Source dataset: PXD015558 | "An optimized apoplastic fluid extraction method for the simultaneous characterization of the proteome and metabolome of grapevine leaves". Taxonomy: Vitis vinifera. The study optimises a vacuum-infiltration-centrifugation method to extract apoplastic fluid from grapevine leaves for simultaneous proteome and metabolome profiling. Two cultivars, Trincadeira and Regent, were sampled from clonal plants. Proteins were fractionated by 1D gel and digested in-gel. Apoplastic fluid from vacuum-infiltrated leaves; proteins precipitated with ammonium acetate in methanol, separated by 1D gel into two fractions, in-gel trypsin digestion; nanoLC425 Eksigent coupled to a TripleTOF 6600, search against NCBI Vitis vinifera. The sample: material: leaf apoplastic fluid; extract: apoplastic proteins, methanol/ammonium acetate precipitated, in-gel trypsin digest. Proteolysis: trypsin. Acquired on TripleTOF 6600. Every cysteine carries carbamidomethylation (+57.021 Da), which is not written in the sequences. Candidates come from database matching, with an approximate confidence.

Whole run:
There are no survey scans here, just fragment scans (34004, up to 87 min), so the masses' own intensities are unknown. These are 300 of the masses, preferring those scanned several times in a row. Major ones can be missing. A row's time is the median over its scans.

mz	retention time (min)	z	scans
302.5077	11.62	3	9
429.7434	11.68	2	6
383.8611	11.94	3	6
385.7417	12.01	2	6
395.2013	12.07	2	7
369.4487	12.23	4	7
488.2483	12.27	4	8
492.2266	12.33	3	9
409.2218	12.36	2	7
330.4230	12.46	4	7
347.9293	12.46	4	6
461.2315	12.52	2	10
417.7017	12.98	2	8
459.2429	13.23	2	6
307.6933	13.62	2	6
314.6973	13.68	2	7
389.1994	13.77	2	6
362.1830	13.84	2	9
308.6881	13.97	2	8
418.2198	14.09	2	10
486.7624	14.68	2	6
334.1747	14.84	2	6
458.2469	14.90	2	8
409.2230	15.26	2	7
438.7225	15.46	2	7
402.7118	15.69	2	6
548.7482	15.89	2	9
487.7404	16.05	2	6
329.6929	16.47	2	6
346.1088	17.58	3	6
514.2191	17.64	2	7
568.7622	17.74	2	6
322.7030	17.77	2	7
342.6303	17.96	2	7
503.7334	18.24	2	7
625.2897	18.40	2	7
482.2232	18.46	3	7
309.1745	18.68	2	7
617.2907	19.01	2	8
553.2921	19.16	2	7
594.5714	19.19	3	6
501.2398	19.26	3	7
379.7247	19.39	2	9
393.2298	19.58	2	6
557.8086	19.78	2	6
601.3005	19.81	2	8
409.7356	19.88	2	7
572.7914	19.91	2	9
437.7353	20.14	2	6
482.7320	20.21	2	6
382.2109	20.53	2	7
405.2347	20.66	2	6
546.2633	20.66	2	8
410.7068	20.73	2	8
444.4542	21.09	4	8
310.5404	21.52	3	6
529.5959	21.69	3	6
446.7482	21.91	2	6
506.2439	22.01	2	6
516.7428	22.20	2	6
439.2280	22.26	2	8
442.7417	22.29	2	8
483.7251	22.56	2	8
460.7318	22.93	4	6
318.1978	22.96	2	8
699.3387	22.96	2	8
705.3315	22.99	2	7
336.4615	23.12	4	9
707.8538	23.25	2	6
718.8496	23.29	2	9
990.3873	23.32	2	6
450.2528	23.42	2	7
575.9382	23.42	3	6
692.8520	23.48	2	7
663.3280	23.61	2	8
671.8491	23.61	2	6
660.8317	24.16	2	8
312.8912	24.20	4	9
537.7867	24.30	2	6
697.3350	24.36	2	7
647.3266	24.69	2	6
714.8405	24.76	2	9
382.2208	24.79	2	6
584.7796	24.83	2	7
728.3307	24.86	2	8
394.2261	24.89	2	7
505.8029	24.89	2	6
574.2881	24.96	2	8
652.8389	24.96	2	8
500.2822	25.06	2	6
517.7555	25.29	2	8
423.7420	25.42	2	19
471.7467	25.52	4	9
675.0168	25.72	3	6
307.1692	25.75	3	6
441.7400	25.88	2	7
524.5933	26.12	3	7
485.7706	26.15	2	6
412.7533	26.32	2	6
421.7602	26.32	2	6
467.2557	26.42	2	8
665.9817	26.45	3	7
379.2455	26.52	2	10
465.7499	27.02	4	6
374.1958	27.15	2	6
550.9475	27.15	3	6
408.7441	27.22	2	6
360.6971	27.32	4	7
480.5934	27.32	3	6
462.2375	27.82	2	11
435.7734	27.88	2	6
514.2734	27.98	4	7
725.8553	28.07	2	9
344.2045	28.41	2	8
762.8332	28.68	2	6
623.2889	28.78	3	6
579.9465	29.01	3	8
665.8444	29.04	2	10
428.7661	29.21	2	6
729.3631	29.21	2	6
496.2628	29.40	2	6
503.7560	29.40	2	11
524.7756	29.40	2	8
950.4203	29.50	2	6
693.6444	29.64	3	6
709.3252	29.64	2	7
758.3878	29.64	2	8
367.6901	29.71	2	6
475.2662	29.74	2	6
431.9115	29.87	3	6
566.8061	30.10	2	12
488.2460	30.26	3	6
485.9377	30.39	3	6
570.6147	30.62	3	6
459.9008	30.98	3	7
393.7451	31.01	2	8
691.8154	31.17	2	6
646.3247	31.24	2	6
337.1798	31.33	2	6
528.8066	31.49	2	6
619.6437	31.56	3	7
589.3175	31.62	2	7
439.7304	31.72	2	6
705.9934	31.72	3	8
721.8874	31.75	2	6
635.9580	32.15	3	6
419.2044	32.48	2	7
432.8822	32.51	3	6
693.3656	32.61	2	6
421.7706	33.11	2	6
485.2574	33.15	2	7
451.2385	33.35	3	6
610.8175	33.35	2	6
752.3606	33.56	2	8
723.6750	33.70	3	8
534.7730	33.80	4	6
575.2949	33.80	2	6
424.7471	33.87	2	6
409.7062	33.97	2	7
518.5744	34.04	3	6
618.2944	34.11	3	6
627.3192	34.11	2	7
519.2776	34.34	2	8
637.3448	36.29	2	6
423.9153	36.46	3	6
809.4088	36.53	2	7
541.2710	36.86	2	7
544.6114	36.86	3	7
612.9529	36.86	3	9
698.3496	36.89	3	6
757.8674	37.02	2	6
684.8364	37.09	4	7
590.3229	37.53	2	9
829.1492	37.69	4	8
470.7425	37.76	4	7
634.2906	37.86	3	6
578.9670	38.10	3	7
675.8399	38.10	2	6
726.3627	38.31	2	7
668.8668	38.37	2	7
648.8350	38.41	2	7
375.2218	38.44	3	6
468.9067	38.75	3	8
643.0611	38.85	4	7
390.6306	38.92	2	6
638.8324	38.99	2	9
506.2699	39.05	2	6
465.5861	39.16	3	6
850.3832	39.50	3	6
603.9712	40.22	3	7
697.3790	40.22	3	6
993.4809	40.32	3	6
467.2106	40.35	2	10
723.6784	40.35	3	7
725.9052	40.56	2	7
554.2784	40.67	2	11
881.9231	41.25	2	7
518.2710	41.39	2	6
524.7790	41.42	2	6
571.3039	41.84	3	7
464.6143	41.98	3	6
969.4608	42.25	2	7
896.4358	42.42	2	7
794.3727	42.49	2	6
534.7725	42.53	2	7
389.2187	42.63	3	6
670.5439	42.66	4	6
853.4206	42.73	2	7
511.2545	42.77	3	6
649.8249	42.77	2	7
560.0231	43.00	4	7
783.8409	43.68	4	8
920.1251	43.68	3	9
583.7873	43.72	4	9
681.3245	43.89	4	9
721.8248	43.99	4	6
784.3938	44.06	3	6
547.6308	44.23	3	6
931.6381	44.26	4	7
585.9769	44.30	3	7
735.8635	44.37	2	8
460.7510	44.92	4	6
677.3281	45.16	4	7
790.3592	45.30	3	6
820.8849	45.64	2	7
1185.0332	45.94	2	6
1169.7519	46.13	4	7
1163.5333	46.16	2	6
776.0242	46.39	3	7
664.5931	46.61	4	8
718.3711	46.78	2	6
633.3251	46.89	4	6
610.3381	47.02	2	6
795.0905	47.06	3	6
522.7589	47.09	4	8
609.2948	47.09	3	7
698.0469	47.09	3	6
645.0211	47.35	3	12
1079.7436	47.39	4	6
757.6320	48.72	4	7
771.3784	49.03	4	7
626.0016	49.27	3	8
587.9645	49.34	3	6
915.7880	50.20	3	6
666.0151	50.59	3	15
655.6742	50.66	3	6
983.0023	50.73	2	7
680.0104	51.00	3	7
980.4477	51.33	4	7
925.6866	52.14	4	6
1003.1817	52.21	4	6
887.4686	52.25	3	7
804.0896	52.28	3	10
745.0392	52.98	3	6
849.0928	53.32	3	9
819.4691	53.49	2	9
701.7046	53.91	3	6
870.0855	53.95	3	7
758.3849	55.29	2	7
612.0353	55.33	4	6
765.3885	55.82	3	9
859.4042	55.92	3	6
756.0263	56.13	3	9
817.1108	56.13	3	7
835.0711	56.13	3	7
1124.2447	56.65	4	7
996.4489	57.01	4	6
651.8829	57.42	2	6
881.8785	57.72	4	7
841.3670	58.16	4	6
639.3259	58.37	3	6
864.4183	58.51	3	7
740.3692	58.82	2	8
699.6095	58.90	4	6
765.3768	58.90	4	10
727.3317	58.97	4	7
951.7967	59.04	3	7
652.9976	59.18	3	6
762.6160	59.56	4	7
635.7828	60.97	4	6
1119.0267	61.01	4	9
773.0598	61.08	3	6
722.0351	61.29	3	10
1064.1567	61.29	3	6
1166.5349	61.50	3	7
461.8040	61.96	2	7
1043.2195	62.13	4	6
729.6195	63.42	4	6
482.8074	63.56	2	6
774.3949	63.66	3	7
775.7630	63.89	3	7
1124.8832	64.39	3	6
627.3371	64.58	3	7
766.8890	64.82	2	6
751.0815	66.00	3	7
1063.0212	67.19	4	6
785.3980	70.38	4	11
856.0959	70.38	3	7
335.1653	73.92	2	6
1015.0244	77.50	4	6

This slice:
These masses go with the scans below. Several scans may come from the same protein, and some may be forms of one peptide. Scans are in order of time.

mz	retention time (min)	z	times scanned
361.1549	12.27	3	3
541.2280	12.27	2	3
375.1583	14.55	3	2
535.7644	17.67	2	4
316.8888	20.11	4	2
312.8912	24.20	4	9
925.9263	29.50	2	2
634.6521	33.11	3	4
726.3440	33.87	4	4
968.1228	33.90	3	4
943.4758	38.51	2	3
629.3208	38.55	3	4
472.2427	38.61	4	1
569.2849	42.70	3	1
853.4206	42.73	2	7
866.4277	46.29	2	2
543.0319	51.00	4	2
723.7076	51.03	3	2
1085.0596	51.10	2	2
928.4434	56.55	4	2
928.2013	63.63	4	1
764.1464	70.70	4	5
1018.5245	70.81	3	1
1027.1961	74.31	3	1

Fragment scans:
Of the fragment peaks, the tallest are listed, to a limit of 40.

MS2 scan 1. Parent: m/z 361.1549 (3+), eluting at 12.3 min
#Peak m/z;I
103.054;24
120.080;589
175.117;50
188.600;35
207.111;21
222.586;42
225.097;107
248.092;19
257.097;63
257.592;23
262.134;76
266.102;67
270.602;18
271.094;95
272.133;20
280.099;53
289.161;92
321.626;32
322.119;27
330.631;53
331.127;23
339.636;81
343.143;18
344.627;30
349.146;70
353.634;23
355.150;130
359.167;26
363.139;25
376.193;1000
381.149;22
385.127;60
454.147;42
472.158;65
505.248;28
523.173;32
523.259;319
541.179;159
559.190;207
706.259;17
Fragment annotation:
175.117 → y1
289.161 → y2
376.193 → y3
188.600 → y3++
523.259 → y4
262.134 → y4++
225.097 → b2
385.127 → b3
472.158 → b4
559.190 → b5
280.099 → b5++
706.259 → b6
353.634 → b6++
272.133 → y2-NH3
359.167 → y3-NH3
505.248 → y4-H2O
454.147 → b4-H2O
541.179 → b5-H2O
271.094 → b5-H2O++
344.627 → b6-H2O++
355.150 → precursor-H2O+++
349.146 → internal FSN
120.080 → immonium F
Plausible peptides:
* SHCSSFSNR, secure
Protein: Peroxidase 5 (GSVIVT00037159001, A7QEU4)

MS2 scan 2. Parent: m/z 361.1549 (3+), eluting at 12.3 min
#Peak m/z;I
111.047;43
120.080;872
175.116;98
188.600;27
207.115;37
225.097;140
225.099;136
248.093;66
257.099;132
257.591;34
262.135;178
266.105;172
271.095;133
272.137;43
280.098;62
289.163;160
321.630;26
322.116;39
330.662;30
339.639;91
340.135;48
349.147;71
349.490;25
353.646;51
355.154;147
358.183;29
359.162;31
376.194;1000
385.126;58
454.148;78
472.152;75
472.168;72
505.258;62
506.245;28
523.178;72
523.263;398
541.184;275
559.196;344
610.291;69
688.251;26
Same precursor as scan 1 and at about the same time. Recurring here: scan 1's b5, b5++, y1, y2, y3, y3++, y4 and y4++.
Fragment annotation:
175.116 → y1
289.163 → y2
376.194 → y3
188.600 → y3++
523.263 → y4
262.135 → y4++
610.291 → y5
225.099 → b2
385.126 → b3
472.168 → b4
559.196 → b5
280.098 → b5++
272.137 → y2-NH3
358.183 → y3-H2O
359.162 → y3-NH3
505.258 → y4-H2O
506.245 → y4-NH3
454.148 → b4-H2O
541.184 → b5-H2O
271.095 → b5-H2O++
688.251 → b6-H2O
355.154 → precursor-H2O+++
349.147 → internal FSN
120.080 → immonium F
Plausible peptides:
* SHCSSFSNR, secure
Protein: Peroxidase 5 (GSVIVT00037159001, A7QEU4)

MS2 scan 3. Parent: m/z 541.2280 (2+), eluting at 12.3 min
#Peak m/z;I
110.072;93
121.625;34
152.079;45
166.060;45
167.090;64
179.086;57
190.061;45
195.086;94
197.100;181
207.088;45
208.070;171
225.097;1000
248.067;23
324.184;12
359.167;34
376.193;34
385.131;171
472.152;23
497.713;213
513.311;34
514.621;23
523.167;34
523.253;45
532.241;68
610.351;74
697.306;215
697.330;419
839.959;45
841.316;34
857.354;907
Same neutral mass as scan 1, at another charge and at about the same time. Recurring here: that scan's b2, b3, b4, y3 and y4.
Fragment annotation:
376.193 → y3
523.253 → y4
697.330 → y6
857.354 → y7
497.713 → y8++
225.097 → b2
385.131 → b3
472.152 → b4
359.167 → y3-NH3
207.088 → b2-H2O
197.100 → a2
532.241 → precursor-H2O++
248.067 → internal CS
110.072 → immonium H
Plausible peptides:
* SHCSSFSNR, secure
Protein: Peroxidase 5 (GSVIVT00037159001, A7QEU4)

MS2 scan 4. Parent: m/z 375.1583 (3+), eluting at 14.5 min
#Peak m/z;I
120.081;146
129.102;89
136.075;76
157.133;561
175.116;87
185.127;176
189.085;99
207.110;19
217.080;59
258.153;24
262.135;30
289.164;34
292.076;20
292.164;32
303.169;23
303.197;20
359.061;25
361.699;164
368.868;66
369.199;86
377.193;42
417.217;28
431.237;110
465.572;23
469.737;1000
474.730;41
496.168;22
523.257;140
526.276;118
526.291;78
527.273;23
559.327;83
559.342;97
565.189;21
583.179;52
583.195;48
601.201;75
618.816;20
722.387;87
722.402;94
Fragment annotation:
175.116 → y1
289.164 → y2
523.257 → y4
262.135 → y4++
601.201 → b5
496.168 → b4-H2O
583.195 → b5-H2O
120.081 → immonium F
Plausible peptides:
* (ac)-SHCSSFSNR, uncertain
Protein: Peroxidase 5 (GSVIVT00037159001, A7QEU4), if the peptide is right

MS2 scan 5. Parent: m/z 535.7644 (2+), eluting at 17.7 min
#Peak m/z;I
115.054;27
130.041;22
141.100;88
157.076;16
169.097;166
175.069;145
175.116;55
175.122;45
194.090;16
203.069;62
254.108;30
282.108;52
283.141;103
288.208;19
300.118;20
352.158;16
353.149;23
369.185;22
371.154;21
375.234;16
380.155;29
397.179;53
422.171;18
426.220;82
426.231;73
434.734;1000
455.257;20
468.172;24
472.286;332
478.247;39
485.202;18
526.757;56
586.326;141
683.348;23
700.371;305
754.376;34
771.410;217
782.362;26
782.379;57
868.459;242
Fragment annotation:
175.116 → y1
375.234 → y3
472.286 → y4
586.326 → y5
700.371 → y6
771.410 → y7
868.459 → y8
434.734 → y8++
478.247 → y9++
203.069 → b2
300.118 → b3
371.154 → b4
485.202 → b5
455.257 → y4-NH3
683.348 → y6-NH3
754.376 → y7-NH3
426.220 → y8-NH3++
282.108 → b3-H2O
353.149 → b4-H2O
468.172 → b5-NH3
175.069 → a2
526.757 → precursor-H2O++
141.100 → internal PA-CO
169.097 → internal PA
283.141 → internal PAN
397.179 → internal PANN
Plausible peptides:
* DSPANNPSLR, secure
Protein: Peroxidase 5 (GSVIVT00037159001, A7QEU4)

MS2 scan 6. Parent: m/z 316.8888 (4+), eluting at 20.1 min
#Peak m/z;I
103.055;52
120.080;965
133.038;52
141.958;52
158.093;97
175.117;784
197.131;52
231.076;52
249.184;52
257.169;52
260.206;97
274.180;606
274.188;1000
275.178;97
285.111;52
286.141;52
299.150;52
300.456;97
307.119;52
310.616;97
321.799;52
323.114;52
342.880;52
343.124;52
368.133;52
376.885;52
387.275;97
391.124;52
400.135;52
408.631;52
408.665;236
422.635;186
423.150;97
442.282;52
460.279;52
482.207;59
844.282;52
Fragment annotation:
175.117 → y1
274.188 → y2
285.111 → b2
844.282 → b6
422.635 → b6++
158.093 → y1-NH3
257.169 → y2-NH3
408.665 → y6-NH3++
482.207 → y7-NH3++
120.080 → immonium F
Plausible peptides:
* M(ox)HFHDCFVR, probable
Protein: Peroxidase 5 (GSVIVT00037159001, A7QEU4)

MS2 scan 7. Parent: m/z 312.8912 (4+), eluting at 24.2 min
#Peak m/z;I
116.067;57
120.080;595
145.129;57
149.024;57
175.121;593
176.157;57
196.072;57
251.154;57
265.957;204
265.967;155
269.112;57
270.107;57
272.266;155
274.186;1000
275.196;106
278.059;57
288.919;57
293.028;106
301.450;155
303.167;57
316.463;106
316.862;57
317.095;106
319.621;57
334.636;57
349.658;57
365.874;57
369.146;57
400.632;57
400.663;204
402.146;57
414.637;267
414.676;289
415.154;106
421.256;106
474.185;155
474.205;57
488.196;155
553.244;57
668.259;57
Relative to scan 6, this peptide measures about 15.99 Da lighter. Recurring here: scan 6's y1 and y2. Moved by the same mass, divided by the ion's charge: scan 6's b2 to 269.112, b6++ to 414.637.
Fragment annotation:
175.121 → y1
274.186 → y2
421.256 → y3
269.112 → b2
553.244 → b4
668.259 → b5
334.636 → b5++
414.637 → b6++
488.196 → b7++
120.080 → immonium F
Plausible peptides:
* MHFHDCFVR, secure
Protein: Peroxidase 5 (GSVIVT00037159001, A7QEU4)

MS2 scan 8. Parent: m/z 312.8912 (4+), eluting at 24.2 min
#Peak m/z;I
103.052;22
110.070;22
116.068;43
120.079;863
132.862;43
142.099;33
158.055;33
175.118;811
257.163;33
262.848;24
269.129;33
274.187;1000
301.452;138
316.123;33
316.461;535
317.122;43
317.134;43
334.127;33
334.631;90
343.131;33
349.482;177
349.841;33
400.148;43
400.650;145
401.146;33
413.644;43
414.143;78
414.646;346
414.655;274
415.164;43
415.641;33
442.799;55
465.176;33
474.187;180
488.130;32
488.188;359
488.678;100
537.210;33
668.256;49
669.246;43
Same precursor as scan 7 and at about the same time. Recurring here: that scan's b5, b5++, b6++, b7++, y1 and y2.
Fragment annotation:
175.118 → y1
274.187 → y2
668.256 → b5
334.631 → b5++
414.646 → b6++
488.188 → b7++
257.163 → y2-NH3
537.210 → internal HFHD
110.070 → immonium H
120.079 → immonium F
Plausible peptides:
* MHFHDCFVR, probable
Protein: Peroxidase 5 (GSVIVT00037159001, A7QEU4)

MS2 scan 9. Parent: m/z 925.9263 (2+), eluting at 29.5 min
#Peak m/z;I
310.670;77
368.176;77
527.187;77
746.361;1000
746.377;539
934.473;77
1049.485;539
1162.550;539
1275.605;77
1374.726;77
Fragment annotation:
746.361 → y7
934.473 → y9
1049.485 → y10
1162.550 → y11
1275.605 → y12
1374.726 → y13
Plausible peptides:
* GCDGSVLIDSTPSNTAEK, probable
Protein: Peroxidase 5 (GSVIVT00037159001, A7QEU4)

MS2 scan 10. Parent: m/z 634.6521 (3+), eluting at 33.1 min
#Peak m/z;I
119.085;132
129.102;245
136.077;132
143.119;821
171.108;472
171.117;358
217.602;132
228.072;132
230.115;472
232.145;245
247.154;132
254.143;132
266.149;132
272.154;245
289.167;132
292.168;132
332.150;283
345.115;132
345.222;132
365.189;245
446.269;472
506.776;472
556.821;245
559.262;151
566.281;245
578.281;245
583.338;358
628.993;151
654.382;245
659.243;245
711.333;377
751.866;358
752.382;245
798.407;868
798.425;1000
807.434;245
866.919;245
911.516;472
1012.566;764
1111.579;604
Fragment annotation:
232.145 → y2
345.222 → y3
446.269 → y4
583.338 → y5
292.168 → y5++
654.382 → y6
798.425 → y8
911.516 → y9
1012.566 → y10
506.776 → y10++
1111.579 → y11
751.866 → y14++
171.117 → b2
272.154 → b3
254.143 → b3-H2O
143.119 → a2
628.993 → precursor-NH3+++
230.115 → internal TQ
Plausible peptides:
* GLTQDEM(ox)VTLSGAHTIGR, secure
Protein: Peroxidase 5 (GSVIVT00037159001, A7QEU4)

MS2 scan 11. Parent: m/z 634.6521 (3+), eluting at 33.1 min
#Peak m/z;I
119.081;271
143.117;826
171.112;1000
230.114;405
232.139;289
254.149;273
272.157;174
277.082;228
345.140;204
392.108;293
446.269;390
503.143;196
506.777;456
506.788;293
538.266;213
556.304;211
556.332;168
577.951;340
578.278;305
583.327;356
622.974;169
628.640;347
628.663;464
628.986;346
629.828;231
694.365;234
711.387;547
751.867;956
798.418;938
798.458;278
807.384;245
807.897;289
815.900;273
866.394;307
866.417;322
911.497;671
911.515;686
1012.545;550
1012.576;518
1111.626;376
Same precursor as scan 10 and at about the same time. The peaks in common include scan 10's y2, y4, y5, y8, y9, y10, y10++ and y14++.
Fragment annotation:
232.139 → y2
446.269 → y4
583.327 → y5
711.387 → y7
798.418 → y8
911.497 → y9
1012.545 → y10
506.777 → y10++
1111.626 → y11
556.304 → y11++
629.828 → y12++
751.867 → y14++
815.900 → y15++
866.417 → y16++
577.951 → y16+++
171.112 → b2
272.157 → b3
807.384 → y15-NH3++
254.149 → b3-H2O
143.117 → a2
628.640 → precursor-H2O+++
230.114 → internal TQ
277.082 → internal EM(ox)
345.140 → internal TQD
392.108 → internal DEM(ox)
578.278 → y16+++ 13C
807.897 → y15-NH3++ 13C
Plausible peptides:
* GLTQDEM(ox)VTLSGAHTIGR, secure
Protein: Peroxidase 5 (GSVIVT00037159001, A7QEU4)

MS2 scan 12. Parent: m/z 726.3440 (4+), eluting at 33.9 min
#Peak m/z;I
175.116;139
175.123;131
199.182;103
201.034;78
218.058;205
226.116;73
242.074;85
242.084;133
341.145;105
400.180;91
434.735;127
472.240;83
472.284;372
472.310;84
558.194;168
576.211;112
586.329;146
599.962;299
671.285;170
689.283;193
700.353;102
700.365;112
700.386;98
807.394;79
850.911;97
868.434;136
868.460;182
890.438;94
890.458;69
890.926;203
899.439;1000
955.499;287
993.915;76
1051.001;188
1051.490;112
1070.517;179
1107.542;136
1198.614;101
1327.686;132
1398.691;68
Relative to scan 5, this peptide measures about 1831.83 Da heavier. The peaks in common include scan 5's y1, y4, y5, y6, y8 and y8++.
Fragment annotation:
175.116 → y1
472.284 → y4
586.329 → y5
700.365 → y6
868.460 → y8
434.735 → y8++
955.499 → y9
1070.517 → y10
1198.614 → y11
1398.691 → y13
807.394 → y15++
850.911 → y16++
899.439 → y17++
599.962 → y17+++
1051.001 → y20++
1107.542 → y21++
218.058 → b2
576.211 → b6
689.283 → b7
890.438 → y17-H2O++
890.926 → y17-NH3++
558.194 → b6-H2O
671.285 → b7-H2O
400.180 → internal TPSN
1051.490 → y20++ 13C
Plausible peptides:
* GCDGSVLIDSTPSNTAEKDSPANNPSLR, secure
Protein: Peroxidase 5 (GSVIVT00037159001, A7QEU4)

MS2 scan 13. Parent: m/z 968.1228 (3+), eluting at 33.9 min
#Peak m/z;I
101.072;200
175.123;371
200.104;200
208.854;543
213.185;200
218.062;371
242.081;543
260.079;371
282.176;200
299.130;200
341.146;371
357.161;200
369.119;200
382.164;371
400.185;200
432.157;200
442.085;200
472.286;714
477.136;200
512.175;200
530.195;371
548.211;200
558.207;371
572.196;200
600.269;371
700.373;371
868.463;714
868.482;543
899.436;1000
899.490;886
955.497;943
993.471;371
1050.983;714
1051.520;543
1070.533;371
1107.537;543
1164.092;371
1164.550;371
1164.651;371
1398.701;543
The same neutral mass as scan 12, at another charge and at about the same time. The peaks in common include that scan's y6, y8, y9, y10, y13, y17++, y20++ and y21++.
Fragment annotation:
175.123 → y1
472.286 → y4
700.373 → y6
868.463 → y8
955.497 → y9
1070.533 → y10
1398.701 → y13
899.436 → y17++
993.471 → y19++
1050.983 → y20++
1107.537 → y21++
1164.092 → y22++
218.062 → b2
477.136 → b5
558.207 → b6-H2O
299.130 → internal PSN
400.185 → internal TPSN
600.269 → internal PSNTAE
Plausible peptides:
* GCDGSVLIDSTPSNTAEKDSPANNPSLR, secure
Protein: Peroxidase 5 (GSVIVT00037159001, A7QEU4)

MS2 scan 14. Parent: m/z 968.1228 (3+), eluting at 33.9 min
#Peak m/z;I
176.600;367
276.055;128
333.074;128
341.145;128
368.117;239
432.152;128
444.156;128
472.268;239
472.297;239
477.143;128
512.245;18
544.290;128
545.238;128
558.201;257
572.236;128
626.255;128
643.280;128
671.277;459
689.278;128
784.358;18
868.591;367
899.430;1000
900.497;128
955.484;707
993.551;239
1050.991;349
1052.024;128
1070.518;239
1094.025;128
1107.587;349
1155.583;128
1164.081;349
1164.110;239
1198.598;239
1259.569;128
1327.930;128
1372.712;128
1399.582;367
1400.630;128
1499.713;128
The same precursor as scan 13 and at about the same time. The peaks in common include that scan's b5, y4, y9, y10, y17++, y20++ and y22++.
Fragment annotation:
472.297 → y4
955.484 → y9
1070.518 → y10
1198.598 → y11
1499.713 → y14
899.430 → y17++
1050.991 → y20++
1164.081 → y22++
333.074 → b3
477.143 → b5
689.278 → b7
1155.583 → y22-NH3++
558.201 → b6-H2O
671.277 → b7-H2O
784.358 → b8-H2O
Plausible peptides:
* GCDGSVLIDSTPSNTAEKDSPANNPSLR, probable
Protein: Peroxidase 5 (GSVIVT00037159001, A7QEU4)

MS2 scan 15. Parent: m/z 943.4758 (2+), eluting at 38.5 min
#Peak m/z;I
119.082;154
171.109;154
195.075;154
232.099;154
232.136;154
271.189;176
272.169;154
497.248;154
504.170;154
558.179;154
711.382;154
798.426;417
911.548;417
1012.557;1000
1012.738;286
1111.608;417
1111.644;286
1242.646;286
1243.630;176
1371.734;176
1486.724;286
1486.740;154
Relative to scan 11, the neutral mass is about 16.00 Da lighter. Shared peaks include scan 11's b2, y2, y7, y8, y10 and y11.
Fragment annotation:
232.136 → y2
711.382 → y7
798.426 → y8
1012.557 → y10
1111.608 → y11
1242.646 → y12
1371.734 → y13
1486.724 → y14
171.109 → b2
272.169 → b3
497.248 → b5-H2O
504.170 → internal QDEM
1243.630 → y12 13C
Plausible peptides:
* GLTQDEMVTLSGAHTIGR, secure
Protein: Peroxidase 5 (GSVIVT00037159001, A7QEU4)

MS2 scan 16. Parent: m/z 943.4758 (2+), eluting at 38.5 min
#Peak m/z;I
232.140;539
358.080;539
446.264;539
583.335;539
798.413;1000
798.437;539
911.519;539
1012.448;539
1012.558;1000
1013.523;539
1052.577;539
The same precursor as scan 15 and at about the same time. The peaks in common include that scan's y2, y8 and y10.
Fragment annotation:
232.140 → y2
446.264 → y4
583.335 → y5
798.413 → y8
911.519 → y9
1012.558 → y10
Plausible peptides:
* GLTQDEMVTLSGAHTIGR, probable
Protein: Peroxidase 5 (GSVIVT00037159001, A7QEU4)

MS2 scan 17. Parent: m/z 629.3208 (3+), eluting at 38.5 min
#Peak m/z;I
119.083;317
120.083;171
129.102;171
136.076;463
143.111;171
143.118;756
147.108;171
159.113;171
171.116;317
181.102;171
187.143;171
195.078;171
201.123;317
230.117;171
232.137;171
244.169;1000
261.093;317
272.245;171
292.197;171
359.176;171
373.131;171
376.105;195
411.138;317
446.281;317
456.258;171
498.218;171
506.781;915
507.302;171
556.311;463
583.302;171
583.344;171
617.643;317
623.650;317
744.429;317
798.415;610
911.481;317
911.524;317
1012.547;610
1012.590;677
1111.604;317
The same neutral mass as scan 15, at another charge and at about the same time. The peaks in common include scan 15's y2, y8, y10 and y11.
Fragment annotation:
232.137 → y2
446.281 → y4
583.344 → y5
798.415 → y8
911.524 → y9
456.258 → y9++
1012.547 → y10
506.781 → y10++
1111.604 → y11
556.311 → y11++
171.116 → b2
498.218 → b5-NH3
143.118 → a2
244.169 → a3
623.650 → precursor-NH3+++
201.123 → internal VT
230.117 → internal TQ
261.093 → internal EM
373.131 → internal QDE
Plausible peptides:
* GLTQDEMVTLSGAHTIGR, probable
Protein: Peroxidase 5 (GSVIVT00037159001, A7QEU4)

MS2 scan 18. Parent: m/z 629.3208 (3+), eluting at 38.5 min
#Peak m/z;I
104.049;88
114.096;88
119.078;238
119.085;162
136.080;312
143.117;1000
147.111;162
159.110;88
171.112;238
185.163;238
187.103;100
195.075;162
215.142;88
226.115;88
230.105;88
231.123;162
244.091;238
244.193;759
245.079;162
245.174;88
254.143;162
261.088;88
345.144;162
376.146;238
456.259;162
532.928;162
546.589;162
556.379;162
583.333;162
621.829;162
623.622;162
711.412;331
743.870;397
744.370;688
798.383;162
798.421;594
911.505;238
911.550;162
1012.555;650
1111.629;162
The same precursor as scan 17 and at about the same time. Shared peaks include scan 17's b2, y5, y8, y9, y9++, y10 and y11.
Fragment annotation:
583.333 → y5
798.421 → y8
911.505 → y9
456.259 → y9++
1012.555 → y10
1111.629 → y11
621.829 → y12++
743.870 → y14++
171.112 → b2
143.117 → a2
215.142 → internal LT
244.091 → internal QD
245.079 → internal DE
261.088 → internal EM
345.144 → internal TQD
744.370 → y14++ 13C
Plausible peptides:
* GLTQDEMVTLSGAHTIGR, secure
Protein: Peroxidase 5 (GSVIVT00037159001, A7QEU4)

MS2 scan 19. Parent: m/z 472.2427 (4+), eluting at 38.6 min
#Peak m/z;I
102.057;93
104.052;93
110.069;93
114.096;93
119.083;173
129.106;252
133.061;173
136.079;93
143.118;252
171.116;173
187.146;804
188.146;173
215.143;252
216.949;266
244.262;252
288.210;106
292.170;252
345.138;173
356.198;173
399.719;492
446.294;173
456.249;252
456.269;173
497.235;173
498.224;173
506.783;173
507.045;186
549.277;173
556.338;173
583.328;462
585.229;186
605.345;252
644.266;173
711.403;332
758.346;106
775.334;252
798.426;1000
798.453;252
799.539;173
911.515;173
The same neutral mass as scan 17, at another charge and at about the same time. Recurring here: scan 17's b2, y8, y9, y9++ and y10++.
Fragment annotation:
583.328 → y5
292.170 → y5++
711.403 → y7
356.198 → y7++
798.426 → y8
399.719 → y8++
911.515 → y9
456.249 → y9++
506.783 → y10++
171.116 → b2
775.334 → b7
497.235 → b5-H2O
498.224 → b5-NH3
143.118 → a2
187.146 → internal LT-CO
215.143 → internal LT
345.138 → internal TQD
102.057 → immonium E
104.052 → immonium M
110.069 → immonium H
188.146 → internal LT-CO 13C
Plausible peptides:
* GLTQDEMVTLSGAHTIGR, probable
Protein: Peroxidase 5 (GSVIVT00037159001, A7QEU4)

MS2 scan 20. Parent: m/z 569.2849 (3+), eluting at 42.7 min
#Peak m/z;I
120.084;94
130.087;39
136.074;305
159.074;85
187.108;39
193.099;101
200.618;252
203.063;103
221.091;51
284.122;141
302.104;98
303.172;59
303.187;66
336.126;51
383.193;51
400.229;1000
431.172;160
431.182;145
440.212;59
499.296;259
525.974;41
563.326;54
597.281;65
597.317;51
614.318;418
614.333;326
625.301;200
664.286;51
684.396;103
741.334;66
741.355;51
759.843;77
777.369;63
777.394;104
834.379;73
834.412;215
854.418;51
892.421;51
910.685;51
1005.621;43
Fragment annotation:
303.172 → y3
400.229 → y4
200.618 → y4++
499.296 → y5
614.333 → y6
777.394 → y7
834.412 → y8
203.063 → b2
431.182 → b4
383.193 → y4-NH3
597.317 → y6-NH3
284.122 → b3-H2O
741.334 → b8-H2O
854.418 → b9-H2O
159.074 → internal TG
187.108 → internal SV
193.099 → internal GY-CO
221.091 → internal GY
136.074 → immonium Y
Plausible peptides:
* DSVEITGGLGYDVPAGR, secure
Protein: Peroxidase 5 (GSVIVT00037159001, A7QEU4)

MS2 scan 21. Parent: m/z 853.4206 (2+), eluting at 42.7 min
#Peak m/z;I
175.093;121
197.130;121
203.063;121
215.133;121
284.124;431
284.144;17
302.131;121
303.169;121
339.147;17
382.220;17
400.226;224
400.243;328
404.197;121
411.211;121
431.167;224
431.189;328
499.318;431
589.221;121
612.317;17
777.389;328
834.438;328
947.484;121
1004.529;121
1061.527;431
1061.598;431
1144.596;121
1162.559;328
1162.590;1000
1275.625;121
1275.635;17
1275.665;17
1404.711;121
The same neutral mass as scan 20, at another charge and at about the same time. The peaks in common include scan 20's b2, y3, y4 and y7.
Fragment annotation:
303.169 → y3
400.226 → y4
499.318 → y5
777.389 → y7
834.438 → y8
947.484 → y9
1004.529 → y10
1061.527 → y11
1162.590 → y12
1275.665 → y13
1404.711 → y14
203.063 → b2
302.131 → b3
431.167 → b4
382.220 → y4-H2O
1144.596 → y12-H2O
284.124 → b3-H2O
197.130 → internal VP
215.133 → internal IT
Plausible peptides:
* DSVEITGGLGYDVPAGR, secure
Protein: Peroxidase 5 (GSVIVT00037159001, A7QEU4)

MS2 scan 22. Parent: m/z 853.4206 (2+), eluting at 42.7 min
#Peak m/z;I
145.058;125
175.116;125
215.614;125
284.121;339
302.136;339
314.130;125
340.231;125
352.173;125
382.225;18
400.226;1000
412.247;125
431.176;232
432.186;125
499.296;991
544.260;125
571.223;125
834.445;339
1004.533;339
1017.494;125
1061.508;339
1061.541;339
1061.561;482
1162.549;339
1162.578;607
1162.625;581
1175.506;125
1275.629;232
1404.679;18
The same precursor as scan 21 and at about the same time. Recurring here: scan 21's b3, b4, y4, y10, y11 and y12.
Fragment annotation:
175.116 → y1
400.226 → y4
499.296 → y5
1004.533 → y10
1061.541 → y11
1162.578 → y12
1275.629 → y13
1404.679 → y14
302.136 → b3
431.176 → b4
544.260 → b5
284.121 → b3-H2O
432.186 → b4 13C
Plausible peptides:
* DSVEITGGLGYDVPAGR, secure
Protein: Peroxidase 5 (GSVIVT00037159001, A7QEU4)

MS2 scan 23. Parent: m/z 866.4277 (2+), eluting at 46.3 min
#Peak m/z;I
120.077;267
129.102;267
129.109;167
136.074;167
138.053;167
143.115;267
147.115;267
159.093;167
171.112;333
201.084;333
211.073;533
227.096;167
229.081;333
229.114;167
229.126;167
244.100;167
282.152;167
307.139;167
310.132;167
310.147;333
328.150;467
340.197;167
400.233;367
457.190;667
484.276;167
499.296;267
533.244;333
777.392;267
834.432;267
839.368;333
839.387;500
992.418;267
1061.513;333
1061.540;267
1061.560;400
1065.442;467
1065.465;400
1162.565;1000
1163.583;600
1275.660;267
Compared with scan 20, the neutral mass is about 26.01 Da heavier. Shared peaks include that scan's y4, y5 and y7. Shifted by that mass: scan 20's b4 to 457.190.
Fragment annotation:
400.233 → y4
499.296 → y5
777.392 → y7
834.432 → y8
1061.540 → y11
1162.565 → y12
1275.660 → y13
229.081 → b2
328.150 → b3
457.190 → b4
211.073 → b2-H2O
310.147 → b3-H2O
201.084 → a2
143.115 → internal GL-CO
171.112 → internal GL
229.114 → internal VE
136.074 → immonium Y
1163.583 → y12 13C
Plausible peptides:
* (+26)-DSVEITGGLGYDVPAGR, probable
Protein: Peroxidase 5 (GSVIVT00037159001, A7QEU4)

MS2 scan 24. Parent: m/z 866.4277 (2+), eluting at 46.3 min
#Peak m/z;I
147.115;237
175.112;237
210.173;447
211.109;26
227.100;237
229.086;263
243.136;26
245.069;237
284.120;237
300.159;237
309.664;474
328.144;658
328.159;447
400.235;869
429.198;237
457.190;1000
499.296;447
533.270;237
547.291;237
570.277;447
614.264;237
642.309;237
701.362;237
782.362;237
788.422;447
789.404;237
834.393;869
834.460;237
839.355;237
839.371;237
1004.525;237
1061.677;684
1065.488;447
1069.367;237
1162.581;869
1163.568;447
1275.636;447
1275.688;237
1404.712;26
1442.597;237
Same precursor as scan 23 and at about the same time. Recurring here: scan 23's b2, b3, b4, y4, y5, y12 and y13.
Fragment annotation:
175.112 → y1
400.235 → y4
499.296 → y5
834.393 → y8
1004.525 → y10
1162.581 → y12
1275.688 → y13
1404.712 → y14
229.086 → b2
328.144 → b3
457.190 → b4
570.277 → b5
300.159 → a3
429.198 → a4
243.136 → internal EI
1163.568 → y12 13C
Plausible peptides:
* (+26)-DSVEITGGLGYDVPAGR, probable
Protein: Peroxidase 5 (GSVIVT00037159001, A7QEU4)

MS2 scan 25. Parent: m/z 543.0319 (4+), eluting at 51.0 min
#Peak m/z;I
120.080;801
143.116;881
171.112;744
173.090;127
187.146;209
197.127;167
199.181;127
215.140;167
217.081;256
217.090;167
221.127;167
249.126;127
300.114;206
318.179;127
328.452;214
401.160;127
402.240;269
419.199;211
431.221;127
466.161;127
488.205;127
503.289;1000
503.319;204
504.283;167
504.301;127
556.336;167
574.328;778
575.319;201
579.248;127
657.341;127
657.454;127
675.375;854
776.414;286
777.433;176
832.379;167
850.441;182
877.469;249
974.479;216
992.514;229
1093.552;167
Fragment annotation:
402.240 → y3
503.289 → y4
574.328 → y5
675.375 → y6
776.414 → y7
877.469 → y8
1093.552 → y10
171.112 → b2
318.179 → b3
974.479 → y9-H2O
832.379 → b8-H2O
143.116 → a2
173.090 → internal TA
187.146 → internal TL-CO
197.127 → internal TL-H2O
215.140 → internal TL
217.081 → internal TD
221.127 → internal FT-CO
249.126 → internal FT
120.080 → immonium F
504.301 → y4 13C
Plausible peptides:
* GLFTSDQTLLTDTTTATQVR, secure
Protein: Peroxidase 5 (GSVIVT00037159001, A7QEU4)

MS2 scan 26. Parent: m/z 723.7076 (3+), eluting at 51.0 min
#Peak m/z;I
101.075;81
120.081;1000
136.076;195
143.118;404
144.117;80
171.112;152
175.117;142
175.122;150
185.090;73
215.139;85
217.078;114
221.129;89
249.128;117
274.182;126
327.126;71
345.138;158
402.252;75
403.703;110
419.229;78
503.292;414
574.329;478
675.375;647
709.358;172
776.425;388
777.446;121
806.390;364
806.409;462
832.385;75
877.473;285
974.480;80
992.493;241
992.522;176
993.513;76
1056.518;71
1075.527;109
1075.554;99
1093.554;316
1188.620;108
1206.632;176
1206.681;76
Same neutral mass as scan 25, in a different charge state and at about the same time. Shared peaks include scan 25's b2, y4, y5, y6, y7, y8 and y10.
Fragment annotation:
175.117 → y1
274.182 → y2
402.252 → y3
503.292 → y4
574.329 → y5
675.375 → y6
776.425 → y7
877.473 → y8
992.493 → y9
1093.554 → y10
1206.632 → y11
171.112 → b2
419.229 → b4
974.480 → y9-H2O
1075.527 → y10-H2O
1188.620 → y11-H2O
832.385 → b8-H2O
143.118 → a2
215.139 → internal TL
217.078 → internal TD
327.126 → internal DQT-H2O
345.138 → internal DQT
120.081 → immonium F
Plausible peptides:
* GLFTSDQTLLTDTTTATQVR, secure
Protein: Peroxidase 5 (GSVIVT00037159001, A7QEU4)

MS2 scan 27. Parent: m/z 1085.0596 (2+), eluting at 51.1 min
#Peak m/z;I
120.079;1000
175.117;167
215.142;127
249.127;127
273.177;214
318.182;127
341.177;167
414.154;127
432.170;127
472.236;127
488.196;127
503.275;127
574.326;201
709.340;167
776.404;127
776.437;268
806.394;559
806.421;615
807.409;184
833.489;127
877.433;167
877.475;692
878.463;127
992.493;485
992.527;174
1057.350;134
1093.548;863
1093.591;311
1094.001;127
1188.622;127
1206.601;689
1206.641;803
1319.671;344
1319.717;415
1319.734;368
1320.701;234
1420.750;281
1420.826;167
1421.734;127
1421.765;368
The same neutral mass as scan 26, at another charge and at about the same time. Recurring here: scan 26's y1, y5, y7, y8, y9, y10 and y11.
Fragment annotation:
175.117 → y1
503.275 → y4
574.326 → y5
776.437 → y7
877.475 → y8
992.493 → y9
1093.548 → y10
1206.641 → y11
1319.717 → y12
1420.750 → y13
318.182 → b3
1188.622 → y11-H2O
215.142 → internal TL
249.127 → internal FT
432.170 → internal TSDQ
120.079 → immonium F
1320.701 → y12 13C
1421.734 → y13 13C
1421.765 → y13 13C
Plausible peptides:
* GLFTSDQTLLTDTTTATQVR, secure
Protein: Peroxidase 5 (GSVIVT00037159001, A7QEU4)

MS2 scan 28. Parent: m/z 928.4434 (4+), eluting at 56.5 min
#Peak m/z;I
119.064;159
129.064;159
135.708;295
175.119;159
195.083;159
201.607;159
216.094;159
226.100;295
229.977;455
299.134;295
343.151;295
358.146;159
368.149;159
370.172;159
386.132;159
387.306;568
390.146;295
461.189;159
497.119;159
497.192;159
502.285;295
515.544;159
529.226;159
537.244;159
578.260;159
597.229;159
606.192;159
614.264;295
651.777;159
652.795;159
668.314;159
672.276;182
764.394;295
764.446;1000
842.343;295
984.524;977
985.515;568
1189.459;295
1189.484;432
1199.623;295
Fragment annotation:
175.119 → y1
502.285 → y4
764.446 → y6
984.524 → y8
390.146 → b3
672.276 → b6
1189.484 → b11
597.229 → b5-H2O
842.343 → b8-H2O
370.172 → internal PQGS
985.515 → y8 13C
Plausible peptides:
* TQCPQGSTNTNLVVPMN(deam)PSSPSITDVGYYVDVLR, outside chance
* TQCPQGSTNTNLVVPMNPSSPSITDVGYYVDVLR as its M+1 isotope, outside chance
* TQCPQGSTNTN(deam)LVVPMNPSSPSITDVGYYVDVLR, outside chance
* TQCPQGSTN(deam)TNLVVPMNPSSPSITDVGYYVDVLR, outside chance
The 1 Da shift has two readings: isotope or deamidation.
Protein: Peroxidase 5 (GSVIVT00037159001, A7QEU4), if the peptide is right

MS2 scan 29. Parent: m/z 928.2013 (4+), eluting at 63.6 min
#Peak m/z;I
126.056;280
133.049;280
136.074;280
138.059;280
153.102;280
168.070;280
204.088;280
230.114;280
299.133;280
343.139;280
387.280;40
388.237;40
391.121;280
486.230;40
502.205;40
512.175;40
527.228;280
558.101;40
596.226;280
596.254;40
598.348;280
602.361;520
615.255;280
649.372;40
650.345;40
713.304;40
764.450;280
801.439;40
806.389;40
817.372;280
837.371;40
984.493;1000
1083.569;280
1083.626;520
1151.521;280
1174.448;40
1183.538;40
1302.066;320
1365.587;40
Fragment annotation:
387.280 → y3
764.450 → y6
984.493 → y8
1083.569 → y9
650.345 → y11++
230.114 → b2
615.255 → b5
299.133 → internal NPS
343.139 → internal PMN
527.228 → internal PMNPS
136.074 → immonium Y
Plausible peptides:
* TQCPQGSTNTNLVVPMNPSSPSITDVGYYVDVLR, uncertain
Protein: Peroxidase 5 (GSVIVT00037159001, A7QEU4), if the peptide is right

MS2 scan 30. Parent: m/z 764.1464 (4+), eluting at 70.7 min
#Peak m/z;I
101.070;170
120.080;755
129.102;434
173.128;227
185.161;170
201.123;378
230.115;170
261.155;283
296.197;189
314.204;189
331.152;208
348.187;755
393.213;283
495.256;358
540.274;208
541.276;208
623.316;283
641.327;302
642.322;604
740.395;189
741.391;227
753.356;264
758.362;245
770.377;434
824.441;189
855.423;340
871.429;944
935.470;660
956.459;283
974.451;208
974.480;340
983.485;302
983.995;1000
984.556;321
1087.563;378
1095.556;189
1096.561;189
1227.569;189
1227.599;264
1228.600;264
Fragment annotation:
261.155 → y2
348.187 → y3
495.256 → y4
642.322 → y5
770.377 → y6
871.429 → y7
1227.599 → y10
935.470 → y16++
983.995 → y17++
201.123 → b2
314.204 → b3
974.480 → b10
1087.563 → b11
129.102 → y1-H2O
753.356 → y6-NH3
296.197 → b3-H2O
956.459 → b10-H2O
173.128 → a2
230.115 → internal TQ
393.213 → internal PPPT
540.274 → internal PPPTF
641.327 → internal PPPTFT
101.070 → immonium Q
120.080 → immonium F
1228.600 → y10 13C
Plausible peptides:
* ISLASEASTNLPPPTFTVDQLTQFFSNK, probable
Protein: Peroxidase 5 (GSVIVT00037159001, A7QEU4)

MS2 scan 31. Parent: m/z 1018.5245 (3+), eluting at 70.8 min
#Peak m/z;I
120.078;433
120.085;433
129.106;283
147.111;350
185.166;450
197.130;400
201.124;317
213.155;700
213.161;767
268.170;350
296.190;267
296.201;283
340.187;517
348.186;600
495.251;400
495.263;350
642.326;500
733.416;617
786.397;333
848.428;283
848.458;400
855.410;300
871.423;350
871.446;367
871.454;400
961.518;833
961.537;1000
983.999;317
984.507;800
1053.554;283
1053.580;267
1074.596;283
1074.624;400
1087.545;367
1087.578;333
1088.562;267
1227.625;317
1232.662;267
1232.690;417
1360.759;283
Same neutral mass as scan 30, in a different charge state and at about the same time. Recurring here: scan 30's b2, b11, y3, y4, y5, y7, y10 and y17++.
Fragment annotation:
147.111 → y1
348.186 → y3
495.251 → y4
642.326 → y5
871.423 → y7
984.507 → y8
1227.625 → y10
983.999 → y17++
201.124 → b2
1087.578 → b11
1088.562 → y19-H2O++
296.201 → b3-H2O
1360.759 → b14-H2O
120.078 → immonium F
Plausible peptides:
* ISLASEASTNLPPPTFTVDQLTQFFSNK, probable
Protein: Peroxidase 5 (GSVIVT00037159001, A7QEU4)

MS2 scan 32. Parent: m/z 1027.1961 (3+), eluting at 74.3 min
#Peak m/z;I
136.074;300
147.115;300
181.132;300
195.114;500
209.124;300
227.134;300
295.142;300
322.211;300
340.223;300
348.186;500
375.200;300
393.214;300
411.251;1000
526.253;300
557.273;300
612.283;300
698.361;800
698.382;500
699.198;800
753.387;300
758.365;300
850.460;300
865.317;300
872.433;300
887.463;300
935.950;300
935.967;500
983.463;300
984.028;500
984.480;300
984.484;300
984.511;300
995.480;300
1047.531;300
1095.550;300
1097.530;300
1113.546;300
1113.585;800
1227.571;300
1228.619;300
Fragment annotation:
147.115 → y1
348.186 → y3
984.511 → y8
1227.571 → y10
984.028 → y17++
1097.530 → y19++
227.134 → b2
340.223 → b3
411.251 → b4
698.382 → b7
1113.585 → b11
209.124 → b2-H2O
322.211 → b3-H2O
983.463 → b10-NH3
1095.550 → b11-H2O
195.114 → internal PP
295.142 → internal FF
393.214 → internal PPPT
984.480 → b10-NH3 13C
Plausible peptides:
* (+26)-ISLASEASTNLPPPTFTVDQLTQFFSNK, uncertain
Protein: Peroxidase 5 (GSVIVT00037159001, A7QEU4), if the peptide is right

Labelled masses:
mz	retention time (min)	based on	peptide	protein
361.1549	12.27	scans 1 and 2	SHCSSFSNR	GSVIVT00037159001
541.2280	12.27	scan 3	SHCSSFSNR	GSVIVT00037159001
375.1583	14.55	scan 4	(ac)-SHCSSFSNR (only a guess)	GSVIVT00037159001, if the peptide is right
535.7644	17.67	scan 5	DSPANNPSLR	GSVIVT00037159001
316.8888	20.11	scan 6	M(ox)HFHDCFVR	GSVIVT00037159001
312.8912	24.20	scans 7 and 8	MHFHDCFVR	GSVIVT00037159001
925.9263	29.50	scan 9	GCDGSVLIDSTPSNTAEK	GSVIVT00037159001
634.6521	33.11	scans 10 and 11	GLTQDEM(ox)VTLSGAHTIGR	GSVIVT00037159001
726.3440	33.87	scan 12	GCDGSVLIDSTPSNTAEKDSPANNPSLR	GSVIVT00037159001
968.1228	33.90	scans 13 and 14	GCDGSVLIDSTPSNTAEKDSPANNPSLR	GSVIVT00037159001
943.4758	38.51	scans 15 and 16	GLTQDEMVTLSGAHTIGR	GSVIVT00037159001
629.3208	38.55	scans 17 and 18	GLTQDEMVTLSGAHTIGR	GSVIVT00037159001
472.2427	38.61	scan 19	GLTQDEMVTLSGAHTIGR	GSVIVT00037159001
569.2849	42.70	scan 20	DSVEITGGLGYDVPAGR	GSVIVT00037159001
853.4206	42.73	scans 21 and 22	DSVEITGGLGYDVPAGR	GSVIVT00037159001
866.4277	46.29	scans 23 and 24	(+26)-DSVEITGGLGYDVPAGR	GSVIVT00037159001
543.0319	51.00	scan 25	GLFTSDQTLLTDTTTATQVR	GSVIVT00037159001
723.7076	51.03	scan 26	GLFTSDQTLLTDTTTATQVR	GSVIVT00037159001
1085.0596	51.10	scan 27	GLFTSDQTLLTDTTTATQVR	GSVIVT00037159001
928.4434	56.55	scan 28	TQCPQGSTNTNLVVPMN(deam)PSSPSITDVGYYVDVLR (only a guess)	GSVIVT00037159001, if the peptide is right
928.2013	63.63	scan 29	TQCPQGSTNTNLVVPMNPSSPSITDVGYYVDVLR (uncertain)	GSVIVT00037159001, if the peptide is right
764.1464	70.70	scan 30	ISLASEASTNLPPPTFTVDQLTQFFSNK	GSVIVT00037159001
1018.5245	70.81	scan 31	ISLASEASTNLPPPTFTVDQLTQFFSNK	GSVIVT00037159001
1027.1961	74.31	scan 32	(+26)-ISLASEASTNLPPPTFTVDQLTQFFSNK (only a guess)	GSVIVT00037159001, if the peptide is right

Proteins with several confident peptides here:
- Scans 1, 2, 3, 5, 6, 7, 8, 9, 10, 11, 12, 13, 14, 15, 16, 17, 18, 19, 20, 21, 22, 23, 24, 25, 26, 27, 30 and 31: 9 peptides of Peroxidase 5 (GSVIVT00037159001, A7QEU4). These scans cover residues 65-101, 133-149, 154-208 and 268-287 of its 329 residues. Scans 4, 28, 29 and 32 may belong here too.